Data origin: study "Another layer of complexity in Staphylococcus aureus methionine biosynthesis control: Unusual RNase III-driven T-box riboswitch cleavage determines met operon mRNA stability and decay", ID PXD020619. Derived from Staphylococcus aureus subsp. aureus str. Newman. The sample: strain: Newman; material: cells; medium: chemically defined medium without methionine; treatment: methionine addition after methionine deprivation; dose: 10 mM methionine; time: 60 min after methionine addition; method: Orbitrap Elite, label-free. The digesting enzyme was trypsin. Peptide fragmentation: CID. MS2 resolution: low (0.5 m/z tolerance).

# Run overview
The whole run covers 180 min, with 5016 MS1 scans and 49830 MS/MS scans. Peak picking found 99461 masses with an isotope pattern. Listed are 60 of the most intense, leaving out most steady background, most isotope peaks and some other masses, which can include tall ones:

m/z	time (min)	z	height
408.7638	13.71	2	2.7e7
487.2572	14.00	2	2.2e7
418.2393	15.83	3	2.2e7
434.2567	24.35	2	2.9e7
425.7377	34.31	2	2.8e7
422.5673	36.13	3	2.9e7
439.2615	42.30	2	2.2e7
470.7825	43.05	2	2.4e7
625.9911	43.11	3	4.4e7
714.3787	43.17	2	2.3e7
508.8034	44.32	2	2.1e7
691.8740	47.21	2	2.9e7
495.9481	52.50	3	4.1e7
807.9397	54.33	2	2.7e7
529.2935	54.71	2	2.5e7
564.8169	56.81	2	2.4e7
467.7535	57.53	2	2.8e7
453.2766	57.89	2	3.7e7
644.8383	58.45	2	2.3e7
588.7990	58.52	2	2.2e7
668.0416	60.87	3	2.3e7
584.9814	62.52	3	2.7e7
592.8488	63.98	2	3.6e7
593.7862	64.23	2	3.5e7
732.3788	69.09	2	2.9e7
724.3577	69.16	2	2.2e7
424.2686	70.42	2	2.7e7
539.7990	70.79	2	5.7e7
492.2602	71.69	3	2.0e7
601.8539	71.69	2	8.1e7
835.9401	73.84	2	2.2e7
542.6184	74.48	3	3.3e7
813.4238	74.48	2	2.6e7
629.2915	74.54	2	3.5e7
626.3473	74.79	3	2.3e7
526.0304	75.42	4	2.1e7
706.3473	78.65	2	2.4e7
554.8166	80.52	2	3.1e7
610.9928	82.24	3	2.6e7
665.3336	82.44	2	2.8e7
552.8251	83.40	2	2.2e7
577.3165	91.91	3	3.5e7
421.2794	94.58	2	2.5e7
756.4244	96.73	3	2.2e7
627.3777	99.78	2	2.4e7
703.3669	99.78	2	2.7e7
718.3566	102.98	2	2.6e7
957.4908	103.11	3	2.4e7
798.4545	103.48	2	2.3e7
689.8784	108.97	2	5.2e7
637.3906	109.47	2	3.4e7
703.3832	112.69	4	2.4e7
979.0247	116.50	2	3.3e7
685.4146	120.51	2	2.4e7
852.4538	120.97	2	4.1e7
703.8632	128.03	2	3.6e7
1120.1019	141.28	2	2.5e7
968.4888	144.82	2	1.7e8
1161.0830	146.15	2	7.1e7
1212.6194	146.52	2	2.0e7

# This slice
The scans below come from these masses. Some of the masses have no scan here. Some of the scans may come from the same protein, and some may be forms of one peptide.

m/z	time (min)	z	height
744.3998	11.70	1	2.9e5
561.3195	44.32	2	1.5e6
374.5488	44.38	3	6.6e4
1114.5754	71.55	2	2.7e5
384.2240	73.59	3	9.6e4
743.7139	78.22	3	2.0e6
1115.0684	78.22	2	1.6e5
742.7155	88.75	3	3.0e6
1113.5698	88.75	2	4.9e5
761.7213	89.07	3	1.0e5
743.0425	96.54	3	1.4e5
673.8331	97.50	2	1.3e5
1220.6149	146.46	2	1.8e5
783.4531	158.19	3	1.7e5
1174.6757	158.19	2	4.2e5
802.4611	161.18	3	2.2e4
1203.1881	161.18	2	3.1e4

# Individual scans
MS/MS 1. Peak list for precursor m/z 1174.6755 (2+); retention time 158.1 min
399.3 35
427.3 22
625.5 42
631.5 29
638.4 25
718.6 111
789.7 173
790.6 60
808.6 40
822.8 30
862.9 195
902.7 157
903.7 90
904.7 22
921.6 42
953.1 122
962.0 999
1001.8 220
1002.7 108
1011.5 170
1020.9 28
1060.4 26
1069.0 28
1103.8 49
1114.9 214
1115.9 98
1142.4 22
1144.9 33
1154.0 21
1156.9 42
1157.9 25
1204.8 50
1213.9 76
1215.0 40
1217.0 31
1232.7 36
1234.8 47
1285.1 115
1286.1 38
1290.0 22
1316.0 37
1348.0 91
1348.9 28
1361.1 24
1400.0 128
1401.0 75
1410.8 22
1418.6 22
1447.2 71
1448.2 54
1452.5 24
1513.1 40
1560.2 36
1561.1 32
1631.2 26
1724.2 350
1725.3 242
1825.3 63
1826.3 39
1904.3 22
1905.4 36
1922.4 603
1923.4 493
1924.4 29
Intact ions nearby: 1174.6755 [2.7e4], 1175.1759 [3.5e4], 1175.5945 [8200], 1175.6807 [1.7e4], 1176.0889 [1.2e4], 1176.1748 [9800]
Marked peaks:
y6+	718.6
y7+	789.7
y8+	902.7
y9+	1001.8
y10+	1114.9
y11+	1213.9
y12+	1285.1
y13+	1400.0
y14+	1513.1
y16+	1724.2
y16++	862.9
y17+	1825.3
y18+	1922.4
y18++	962.0
y19++	1011.5
y20++	1069.0
b6+	625.5
b12+	1234.8
b13+	1348.0
b14+	1447.2
b15+	1560.2
b16+	1631.2
y18-NH3+	1905.4
b12-H2O+	1217.0
a8+	808.6
y7+ isotope	790.6
y8+ isotope	903.7
y9+ isotope	1002.7
y10+ isotope	1115.9
y11+ isotope	1215.0
y12+ isotope	1286.1
b13+ isotope	1348.9
y13+ isotope	1401.0
b14+ isotope	1448.2
b15+ isotope	1561.1
y16+ isotope	1725.3
y17+ isotope	1826.3
y18+ isotope	1923.4
Top hit: VIDVPTPNIDAVIVIASTILER
Reliability: very high, 99%

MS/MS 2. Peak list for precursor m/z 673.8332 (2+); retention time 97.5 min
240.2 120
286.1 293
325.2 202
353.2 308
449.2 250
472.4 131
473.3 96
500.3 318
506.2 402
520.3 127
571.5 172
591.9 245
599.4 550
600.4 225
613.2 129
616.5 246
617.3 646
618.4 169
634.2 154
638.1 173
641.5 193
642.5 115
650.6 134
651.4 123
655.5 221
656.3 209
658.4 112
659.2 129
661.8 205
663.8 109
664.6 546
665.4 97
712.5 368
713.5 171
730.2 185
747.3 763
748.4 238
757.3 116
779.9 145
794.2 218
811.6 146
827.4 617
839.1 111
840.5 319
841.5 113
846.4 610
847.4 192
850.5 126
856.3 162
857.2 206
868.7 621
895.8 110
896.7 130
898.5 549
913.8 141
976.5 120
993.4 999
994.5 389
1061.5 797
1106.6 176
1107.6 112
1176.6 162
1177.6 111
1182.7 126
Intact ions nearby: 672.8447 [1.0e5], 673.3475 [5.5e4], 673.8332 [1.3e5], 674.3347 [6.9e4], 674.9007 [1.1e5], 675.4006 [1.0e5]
Marked peaks:
y5+	641.5
y7+	827.4
y8+	898.5
y9+	1061.5
y10+	1176.6
b2+	286.1
b3+	449.2
b4+	520.3
precursor-H2O++	664.6
y10+ isotope	1177.6
Top hit: (cam)-IDYAGEFALYK
Reliability: very low, 25%
Other possibilities: ID(cam)YAGEFALYK [very low, 20%]; something else [low, 55%]
The peaks do not settle the modification site.

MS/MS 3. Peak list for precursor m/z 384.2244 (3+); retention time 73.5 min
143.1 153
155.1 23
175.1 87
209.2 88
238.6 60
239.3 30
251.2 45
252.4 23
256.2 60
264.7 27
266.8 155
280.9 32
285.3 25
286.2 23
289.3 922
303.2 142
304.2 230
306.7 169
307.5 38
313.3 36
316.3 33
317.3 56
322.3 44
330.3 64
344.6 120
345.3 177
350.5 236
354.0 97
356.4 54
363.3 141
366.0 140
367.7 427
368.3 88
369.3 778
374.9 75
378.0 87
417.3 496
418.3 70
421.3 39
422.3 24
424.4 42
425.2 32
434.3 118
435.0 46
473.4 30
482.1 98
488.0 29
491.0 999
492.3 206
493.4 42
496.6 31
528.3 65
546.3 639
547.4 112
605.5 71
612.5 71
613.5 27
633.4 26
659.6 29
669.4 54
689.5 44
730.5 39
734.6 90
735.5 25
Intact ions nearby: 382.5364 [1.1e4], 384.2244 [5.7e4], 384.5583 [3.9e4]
Marked peaks:
y1+	175.1
y2+	304.2
y3+	417.3
y3++	209.2
y4+	546.3
y5++	330.3
y6+	730.5
y6++	366.0
y7++	434.3
y8++	491.0
b3+	421.3
b4+	492.3
b5+	605.5
b5++	303.2
b6+	734.6
b6++	367.7
b7++	424.4
y3+ isotope	418.3
b4+ isotope	493.4
y4+ isotope	547.4
b6+ isotope	735.5
Top hit: (cam)-LLHAIELER
Reliability: moderate, 80%
Other possibilities: something else [very low, 20%]

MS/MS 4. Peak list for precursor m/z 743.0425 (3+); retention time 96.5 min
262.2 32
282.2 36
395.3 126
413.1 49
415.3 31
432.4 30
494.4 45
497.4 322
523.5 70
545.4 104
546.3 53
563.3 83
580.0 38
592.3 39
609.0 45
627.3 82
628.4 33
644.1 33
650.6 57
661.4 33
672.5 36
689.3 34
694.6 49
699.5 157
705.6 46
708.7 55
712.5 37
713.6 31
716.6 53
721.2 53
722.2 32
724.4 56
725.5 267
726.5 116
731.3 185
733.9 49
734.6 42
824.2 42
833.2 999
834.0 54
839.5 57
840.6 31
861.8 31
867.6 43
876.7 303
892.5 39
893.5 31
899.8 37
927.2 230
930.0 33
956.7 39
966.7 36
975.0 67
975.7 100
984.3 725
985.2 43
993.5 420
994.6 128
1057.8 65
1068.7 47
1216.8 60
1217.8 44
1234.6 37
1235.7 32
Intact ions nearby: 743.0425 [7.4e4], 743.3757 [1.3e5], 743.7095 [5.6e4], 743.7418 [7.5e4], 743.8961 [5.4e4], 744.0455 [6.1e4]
Marked peaks:
y2+	262.2
y5+	627.3
y7+	839.5
y12++	661.4
y15++	833.2
y16++	876.7
y17++	927.2
y18++	984.3
b5+	563.3
y6-H2O+	724.4
y19-H2O+++	699.5
y9++ or b9++	497.4
y9+ or b9+	993.5
y5+ isotope	628.4
y7+ isotope	840.6
Top hit: LFNTSPVFSQIPGPN(deam)HVESR
Reliability: high, 90%

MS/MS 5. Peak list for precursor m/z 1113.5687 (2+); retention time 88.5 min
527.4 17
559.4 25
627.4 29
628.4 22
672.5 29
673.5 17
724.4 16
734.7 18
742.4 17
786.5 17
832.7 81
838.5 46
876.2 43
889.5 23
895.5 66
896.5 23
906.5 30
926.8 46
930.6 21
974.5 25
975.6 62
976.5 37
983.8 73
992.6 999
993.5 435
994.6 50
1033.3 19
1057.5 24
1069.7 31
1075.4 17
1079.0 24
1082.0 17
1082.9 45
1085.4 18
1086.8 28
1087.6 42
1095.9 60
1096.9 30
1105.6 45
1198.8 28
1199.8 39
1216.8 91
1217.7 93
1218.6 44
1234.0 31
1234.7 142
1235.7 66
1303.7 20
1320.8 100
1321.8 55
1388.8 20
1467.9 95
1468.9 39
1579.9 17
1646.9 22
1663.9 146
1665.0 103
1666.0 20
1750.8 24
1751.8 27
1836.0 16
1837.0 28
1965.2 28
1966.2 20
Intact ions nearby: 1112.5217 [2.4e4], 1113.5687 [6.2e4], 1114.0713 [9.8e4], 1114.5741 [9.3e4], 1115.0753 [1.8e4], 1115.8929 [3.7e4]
Compared with scan 4, this peptide measures about 0.98 Da lighter. Recurring here: that scan's y5+, y15++ and y17++.
Marked peaks:
y5+	627.4
y7+	838.5
y8+	895.5
y9+	992.6
y10+	1105.6
y12+	1320.8
y15+	1663.9
y15++	832.7
y16+	1750.8
y16++	876.2
y17++	926.8
y18++	983.8
b8+	906.5
b11+	1234.7
b13+	1388.8
b17+	1836.0
y10-H2O+	1087.6
y15-NH3+	1646.9
b7-NH3+	742.4
b8-NH3+	889.5
b11-H2O+	1216.8
b11-NH3+	1217.7
y13+ or b14-H2O+	1467.9
y8+ isotope	896.5
b11-NH3+ isotope	1218.6
b11+ isotope	1235.7
y12+ isotope	1321.8
y15+ isotope	1665.0
y16+ isotope	1751.8
Top hit: LFNTSPVFSQIPGPNHVESR
Reliability: very high, 99%

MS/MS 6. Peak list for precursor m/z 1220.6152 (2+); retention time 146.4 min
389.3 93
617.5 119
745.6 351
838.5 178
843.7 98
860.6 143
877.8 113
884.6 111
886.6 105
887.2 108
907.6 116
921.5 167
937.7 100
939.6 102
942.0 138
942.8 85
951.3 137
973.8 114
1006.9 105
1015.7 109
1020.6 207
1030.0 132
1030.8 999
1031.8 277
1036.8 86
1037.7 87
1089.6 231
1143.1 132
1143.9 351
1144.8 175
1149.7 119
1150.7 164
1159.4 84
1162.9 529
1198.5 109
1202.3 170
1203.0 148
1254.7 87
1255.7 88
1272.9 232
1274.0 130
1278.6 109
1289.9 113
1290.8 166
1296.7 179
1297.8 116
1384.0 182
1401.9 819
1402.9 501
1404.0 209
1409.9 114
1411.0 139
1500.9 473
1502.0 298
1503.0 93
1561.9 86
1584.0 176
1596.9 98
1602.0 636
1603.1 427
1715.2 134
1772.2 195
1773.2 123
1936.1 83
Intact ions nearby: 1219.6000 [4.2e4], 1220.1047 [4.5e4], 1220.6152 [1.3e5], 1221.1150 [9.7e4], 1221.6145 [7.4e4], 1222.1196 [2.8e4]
Marked peaks:
y3+	389.3
y5+	617.5
y6+	745.6
y7+	860.6
y8+	973.8
y9+	1030.8
y10+	1143.9
y11+	1272.9
y12+	1401.9
y13+	1500.9
y14+	1602.0
y15+	1715.2
y16+	1772.2
y16++	886.6
y17++	951.3
y18++	1015.7
y20++	1162.9
b7+	838.5
b8+	939.6
b11+	1296.7
b12+	1409.9
b17+	1936.1
y14-H2O+	1584.0
y16-H2O++	877.8
y18-H2O++	1006.9
b8-H2O+	921.5
b9-H2O+	1020.6
b10-H2O+	1149.7
b14-H2O+	1561.9
y9+ isotope	1031.8
y10+ isotope	1144.8
y11+ isotope	1274.0
b11+ isotope	1297.8
y12+ isotope	1402.9
y13+ isotope	1502.0
y14+ isotope	1603.1
y16+ isotope	1773.2
Top hit: DFFEEGLTVEEIGLDKLDLEK at M+1
Reliability: very high, 99%

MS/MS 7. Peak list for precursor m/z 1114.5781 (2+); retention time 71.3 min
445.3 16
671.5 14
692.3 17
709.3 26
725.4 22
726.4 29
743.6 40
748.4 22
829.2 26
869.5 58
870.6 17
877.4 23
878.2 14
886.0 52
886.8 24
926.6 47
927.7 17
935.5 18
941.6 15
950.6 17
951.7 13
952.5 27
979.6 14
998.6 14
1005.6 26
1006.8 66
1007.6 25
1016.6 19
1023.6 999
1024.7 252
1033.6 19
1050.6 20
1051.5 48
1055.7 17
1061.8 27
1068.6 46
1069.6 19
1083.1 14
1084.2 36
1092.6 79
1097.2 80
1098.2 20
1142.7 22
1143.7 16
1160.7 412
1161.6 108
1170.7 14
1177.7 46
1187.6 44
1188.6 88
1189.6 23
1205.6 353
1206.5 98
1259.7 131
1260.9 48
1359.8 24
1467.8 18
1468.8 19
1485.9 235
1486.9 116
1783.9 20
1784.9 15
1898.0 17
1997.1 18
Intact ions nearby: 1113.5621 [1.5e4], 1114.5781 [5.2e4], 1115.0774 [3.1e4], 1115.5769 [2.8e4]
Marked peaks:
y8+	869.5
y9+	926.6
y10+	1023.6
y11+	1160.7
y12+	1259.7
y14+	1485.9
y14++	743.6
y16++	829.2
y17++	886.0
b10+	1068.6
b11+	1205.6
b13+	1359.8
b17+	1783.9
b18+	1898.0
y10-H2O+	1005.6
y11-H2O+	1142.7
y14-H2O+	1467.8
b7-H2O+	725.4
b7-NH3+	726.4
b9-NH3+	952.5
b10-NH3+	1051.5
b11-H2O+	1187.6
b11-NH3+	1188.6
a11+	1177.7
y8+ isotope	870.6
y9+ isotope	927.7
y10+ isotope	1024.7
b10+ isotope	1069.6
y11+ isotope	1161.6
b11-NH3+ isotope	1189.6
b11+ isotope	1206.5
y12+ isotope	1260.9
y14+ isotope	1486.9
b17+ isotope	1784.9
Top hit: TNLENGNPEVHPGPTLLNVGR
Reliability: very high, 99%

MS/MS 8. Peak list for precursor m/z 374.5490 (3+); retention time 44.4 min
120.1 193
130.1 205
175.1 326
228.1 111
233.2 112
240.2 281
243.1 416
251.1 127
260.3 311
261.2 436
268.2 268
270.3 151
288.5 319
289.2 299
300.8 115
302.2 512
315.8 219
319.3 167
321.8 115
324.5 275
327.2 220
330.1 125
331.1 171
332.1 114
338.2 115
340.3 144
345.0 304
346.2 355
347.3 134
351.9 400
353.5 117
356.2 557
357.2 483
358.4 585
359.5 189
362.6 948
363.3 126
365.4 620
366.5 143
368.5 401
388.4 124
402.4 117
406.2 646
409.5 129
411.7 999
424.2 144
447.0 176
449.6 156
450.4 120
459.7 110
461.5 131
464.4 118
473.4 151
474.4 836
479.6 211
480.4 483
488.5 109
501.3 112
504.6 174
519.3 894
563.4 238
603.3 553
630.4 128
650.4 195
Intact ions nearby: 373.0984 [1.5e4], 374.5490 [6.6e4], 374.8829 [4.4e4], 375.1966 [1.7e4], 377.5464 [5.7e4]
Marked peaks:
y3+	319.3
y4+	406.2
y5+	519.3
y5++	260.3
b2+	270.3
b3+	327.2
b4+	474.4
b5+	603.3
b5++	302.2
b7++	402.4
b9++	488.5
precursor-H2O+++	368.5
imm. F	120.1
Top hit: RLGFELSTAK
Reliability: very high, 99%

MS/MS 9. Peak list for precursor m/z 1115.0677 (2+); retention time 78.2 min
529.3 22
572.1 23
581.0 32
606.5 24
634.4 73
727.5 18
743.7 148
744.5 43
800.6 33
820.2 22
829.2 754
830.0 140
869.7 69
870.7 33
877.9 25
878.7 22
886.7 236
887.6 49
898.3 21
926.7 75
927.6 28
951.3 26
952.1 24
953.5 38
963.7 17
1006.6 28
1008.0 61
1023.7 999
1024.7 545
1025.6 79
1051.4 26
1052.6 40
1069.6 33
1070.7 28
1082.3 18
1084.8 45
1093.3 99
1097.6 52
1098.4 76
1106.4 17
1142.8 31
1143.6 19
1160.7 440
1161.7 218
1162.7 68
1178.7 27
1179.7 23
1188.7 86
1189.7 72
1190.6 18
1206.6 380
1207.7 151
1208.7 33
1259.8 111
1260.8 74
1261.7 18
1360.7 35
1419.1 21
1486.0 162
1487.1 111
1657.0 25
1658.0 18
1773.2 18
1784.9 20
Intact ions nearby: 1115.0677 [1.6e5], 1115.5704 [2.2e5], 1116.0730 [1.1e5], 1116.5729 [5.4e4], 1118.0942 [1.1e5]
Against scan 7, this peptide measures about 0.98 Da heavier. Recurring here: scan 7's y8+, y9+, y10+, y11+, y12+, y14+, y14++ and y16++.
Marked peaks:
y8+	869.7
y9+	926.7
y10+	1023.7
y11+	1160.7
y11++	581.0
y12+	1259.8
y14+	1486.0
y14++	743.7
y15++	800.6
y16+	1657.0
y16++	829.2
y17++	886.7
y18++	951.3
b10+	1069.6
b11+	1206.6
b13+	1360.7
b17+	1784.9
y10-NH3+	1006.6
y11-H2O+	1142.8
b9-NH3+	953.5
b10-NH3+	1052.6
b11-H2O+	1188.7
a11+	1178.7
y8+ isotope	870.7
y9+ isotope	927.6
y10+ isotope	1024.7
b10+ isotope	1070.7
y11-H2O+ isotope	1143.6
y11+ isotope	1161.7
b11+ isotope	1207.7
y12+ isotope	1260.8
y14+ isotope	1487.1
y16+ isotope	1658.0
Top hit: TNLEN(deam)GNPEVHPGPTLLNVGR
Reliability: high, 90%
Other possibilities: TNLENGN(deam)PEVHPGPTLLNVGR [very low, 10%]
The peaks do not settle the modification site.

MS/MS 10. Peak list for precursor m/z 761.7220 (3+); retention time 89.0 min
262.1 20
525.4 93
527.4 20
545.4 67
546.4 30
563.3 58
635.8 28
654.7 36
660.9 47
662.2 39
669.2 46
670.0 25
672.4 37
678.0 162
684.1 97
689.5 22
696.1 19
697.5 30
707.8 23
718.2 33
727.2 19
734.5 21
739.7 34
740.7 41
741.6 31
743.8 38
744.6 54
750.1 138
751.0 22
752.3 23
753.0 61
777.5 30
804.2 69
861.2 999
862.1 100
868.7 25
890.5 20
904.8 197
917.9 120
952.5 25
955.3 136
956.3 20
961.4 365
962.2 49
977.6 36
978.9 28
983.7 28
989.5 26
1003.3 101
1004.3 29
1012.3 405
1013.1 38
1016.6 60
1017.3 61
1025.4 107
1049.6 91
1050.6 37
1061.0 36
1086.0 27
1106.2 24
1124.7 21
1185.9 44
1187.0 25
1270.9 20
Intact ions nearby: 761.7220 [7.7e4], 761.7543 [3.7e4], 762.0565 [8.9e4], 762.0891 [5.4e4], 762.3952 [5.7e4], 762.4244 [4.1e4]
Compared with scan 5, the neutral mass is about 57.02 Da heavier. Shifted by that mass, divided by the ion's charge: that scan's y5+ to 684.1, y8+ to 952.5, y9+ to 1049.6, y15++ to 861.2, y16++ to 904.8.
Marked peaks:
y2+	262.1
y5+	684.1
y8+	952.5
y9+	1049.6
y9++	525.4
y12++	689.5
y15++	861.2
y16++	904.8
y17++	955.3
y18++	1012.3
b5+	563.3
b5-H2O+	545.4
b5-H2O+ isotope	546.4
y9+ isotope	1050.6
Top hit: LFNTSPVFSQIPGPNH(cam)VESR
Reliability: low, 50%
Other possibilities: LFNTSPVFSQIPGPNHVE(cam)SR [very low, 25%]; something else [very low, 25%]
The peaks do not settle the modification site.

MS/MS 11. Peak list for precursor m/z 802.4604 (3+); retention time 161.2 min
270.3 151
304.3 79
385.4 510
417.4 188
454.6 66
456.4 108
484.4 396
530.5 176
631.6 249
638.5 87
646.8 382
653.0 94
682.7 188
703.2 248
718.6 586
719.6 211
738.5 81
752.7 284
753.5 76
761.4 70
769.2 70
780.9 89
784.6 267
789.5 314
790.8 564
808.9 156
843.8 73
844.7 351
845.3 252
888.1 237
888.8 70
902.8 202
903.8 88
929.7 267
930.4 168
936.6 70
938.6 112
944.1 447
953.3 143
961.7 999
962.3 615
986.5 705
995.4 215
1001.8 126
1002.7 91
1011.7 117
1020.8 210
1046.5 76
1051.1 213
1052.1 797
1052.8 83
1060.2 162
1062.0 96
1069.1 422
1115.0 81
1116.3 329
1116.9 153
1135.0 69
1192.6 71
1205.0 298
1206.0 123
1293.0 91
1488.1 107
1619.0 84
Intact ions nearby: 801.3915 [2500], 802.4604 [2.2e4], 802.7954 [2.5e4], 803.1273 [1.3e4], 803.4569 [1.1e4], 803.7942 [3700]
Compared with scan 1, this peptide measures about 57.02 Da heavier. Shared peaks include that scan's y6+, y7+, y8+, y9+ and y18++.
Marked peaks:
y2+	304.3
y3+	417.4
y4+	530.5
y5+	631.6
y6+	718.6
y7+	789.5
y8+	902.8
y9+	1001.8
y18++	961.7
b2+	270.3
b3+	385.4
b4+	484.4
b11+	1192.6
b12++	646.8
b13++	703.2
b14++	752.7
b15++	808.9
b16++	844.7
b17++	888.1
b18++	938.6
b19++	995.4
b21++	1116.3
b18-H2O++	929.7
b19-H2O++	986.5
a4+	456.4
y6+ isotope	719.6
y8+ isotope	903.8
y9+ isotope	1002.7
Top hit: (cam)-VIDVPTPNIDAVIVIASTILER
Reliability: moderate, 75%
Other possibilities: something else [very low, 25%]

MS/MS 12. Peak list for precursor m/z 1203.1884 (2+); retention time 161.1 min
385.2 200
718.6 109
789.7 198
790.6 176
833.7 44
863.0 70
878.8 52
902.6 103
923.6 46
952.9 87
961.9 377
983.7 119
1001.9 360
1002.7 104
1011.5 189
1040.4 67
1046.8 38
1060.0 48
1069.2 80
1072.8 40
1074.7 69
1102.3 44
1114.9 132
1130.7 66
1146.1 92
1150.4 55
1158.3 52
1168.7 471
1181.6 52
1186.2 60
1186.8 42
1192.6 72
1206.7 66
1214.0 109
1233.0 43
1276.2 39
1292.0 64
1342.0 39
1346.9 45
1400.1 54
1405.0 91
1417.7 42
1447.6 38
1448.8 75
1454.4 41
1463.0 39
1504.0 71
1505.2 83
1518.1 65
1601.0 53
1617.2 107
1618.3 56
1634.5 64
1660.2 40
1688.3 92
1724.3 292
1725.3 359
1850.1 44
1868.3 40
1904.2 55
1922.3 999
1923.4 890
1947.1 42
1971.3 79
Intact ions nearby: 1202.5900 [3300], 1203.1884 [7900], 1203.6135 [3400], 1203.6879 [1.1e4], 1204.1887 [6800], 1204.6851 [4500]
Marked peaks:
y6+	718.6
y7+	789.7
y8+	902.6
y9+	1001.9
y10+	1114.9
y11+	1214.0
y13+	1400.1
y16+	1724.3
y18+	1922.3
y18++	961.9
y19++	1011.5
b12+	1292.0
b13+	1405.0
b14+	1504.0
b15+	1617.2
b16+	1688.3
y9-H2O+	983.7
y18-H2O+	1904.2
y18-H2O++	952.9
b19-H2O+	1971.3
a16+	1660.2
y9+ isotope	1002.7
b14+ isotope	1505.2
b15+ isotope	1618.3
y16+ isotope	1725.3
y18+ isotope	1923.4
Top hit: (cam)-VIDVPTPNIDAVIVIASTILER
Reliability: low, 40%
Other possibilities: something else [low, 60%]

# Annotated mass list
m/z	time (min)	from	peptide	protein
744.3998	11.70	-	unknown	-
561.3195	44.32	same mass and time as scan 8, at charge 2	RLGFELSTAK	6-phosphogluconate dehydrogenase, decarboxylating (A0A0H3KID5)
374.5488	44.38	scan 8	RLGFELSTAK	6-phosphogluconate dehydrogenase, decarboxylating (A0A0H3KID5)
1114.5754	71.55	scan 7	TNLENGNPEVHPGPTLLNVGR	6-phosphogluconate dehydrogenase, decarboxylating (A0A0H3KID5)
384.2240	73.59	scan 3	(cam)-LLHAIELER (uncertain)	6-phosphogluconate dehydrogenase, decarboxylating (A0A0H3KID5), if the peptide is right
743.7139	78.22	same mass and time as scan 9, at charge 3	TNLEN(deam)GNPEVHPGPTLLNVGR (site uncertain)	6-phosphogluconate dehydrogenase, decarboxylating (A0A0H3KID5)
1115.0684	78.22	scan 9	TNLEN(deam)GNPEVHPGPTLLNVGR (site uncertain)	6-phosphogluconate dehydrogenase, decarboxylating (A0A0H3KID5)
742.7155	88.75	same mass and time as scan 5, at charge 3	LFNTSPVFSQIPGPNHVESR	6-phosphogluconate dehydrogenase, decarboxylating (A0A0H3KID5)
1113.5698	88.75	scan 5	LFNTSPVFSQIPGPNHVESR	6-phosphogluconate dehydrogenase, decarboxylating (A0A0H3KID5)
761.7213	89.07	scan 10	LFNTSPVFSQIPGPNH(cam)VESR (uncertain)	6-phosphogluconate dehydrogenase, decarboxylating (A0A0H3KID5), if the peptide is right
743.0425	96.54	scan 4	LFNTSPVFSQIPGPN(deam)HVESR	6-phosphogluconate dehydrogenase, decarboxylating (A0A0H3KID5)
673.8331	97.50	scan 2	(cam)-IDYAGEFALYK (only a guess)	6-phosphogluconate dehydrogenase, decarboxylating (A0A0H3KID5), if the peptide is right
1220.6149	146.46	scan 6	DFFEEGLTVEEIGLDKLDLEK at M+1	6-phosphogluconate dehydrogenase, decarboxylating (A0A0H3KID5)
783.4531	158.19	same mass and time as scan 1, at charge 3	VIDVPTPNIDAVIVIASTILER	6-phosphogluconate dehydrogenase, decarboxylating (A0A0H3KID5)
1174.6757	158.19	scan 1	VIDVPTPNIDAVIVIASTILER	6-phosphogluconate dehydrogenase, decarboxylating (A0A0H3KID5)
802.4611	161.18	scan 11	(cam)-VIDVPTPNIDAVIVIASTILER (uncertain)	6-phosphogluconate dehydrogenase, decarboxylating (A0A0H3KID5), if the peptide is right
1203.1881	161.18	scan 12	(cam)-VIDVPTPNIDAVIVIASTILER (only a guess)	6-phosphogluconate dehydrogenase, decarboxylating (A0A0H3KID5), if the peptide is right

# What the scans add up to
- Scans 1, 4, 5, 6, 7, 8 and 9: 5 peptides of 6-phosphogluconate dehydrogenase, decarboxylating (NWMN_2201, A0A0H3KID5). These scans cover residues 192-212, 247-256, 277-296 and 315-357 of its 360 residues. Scans 2, 3, 10, 11 and 12 may belong here too.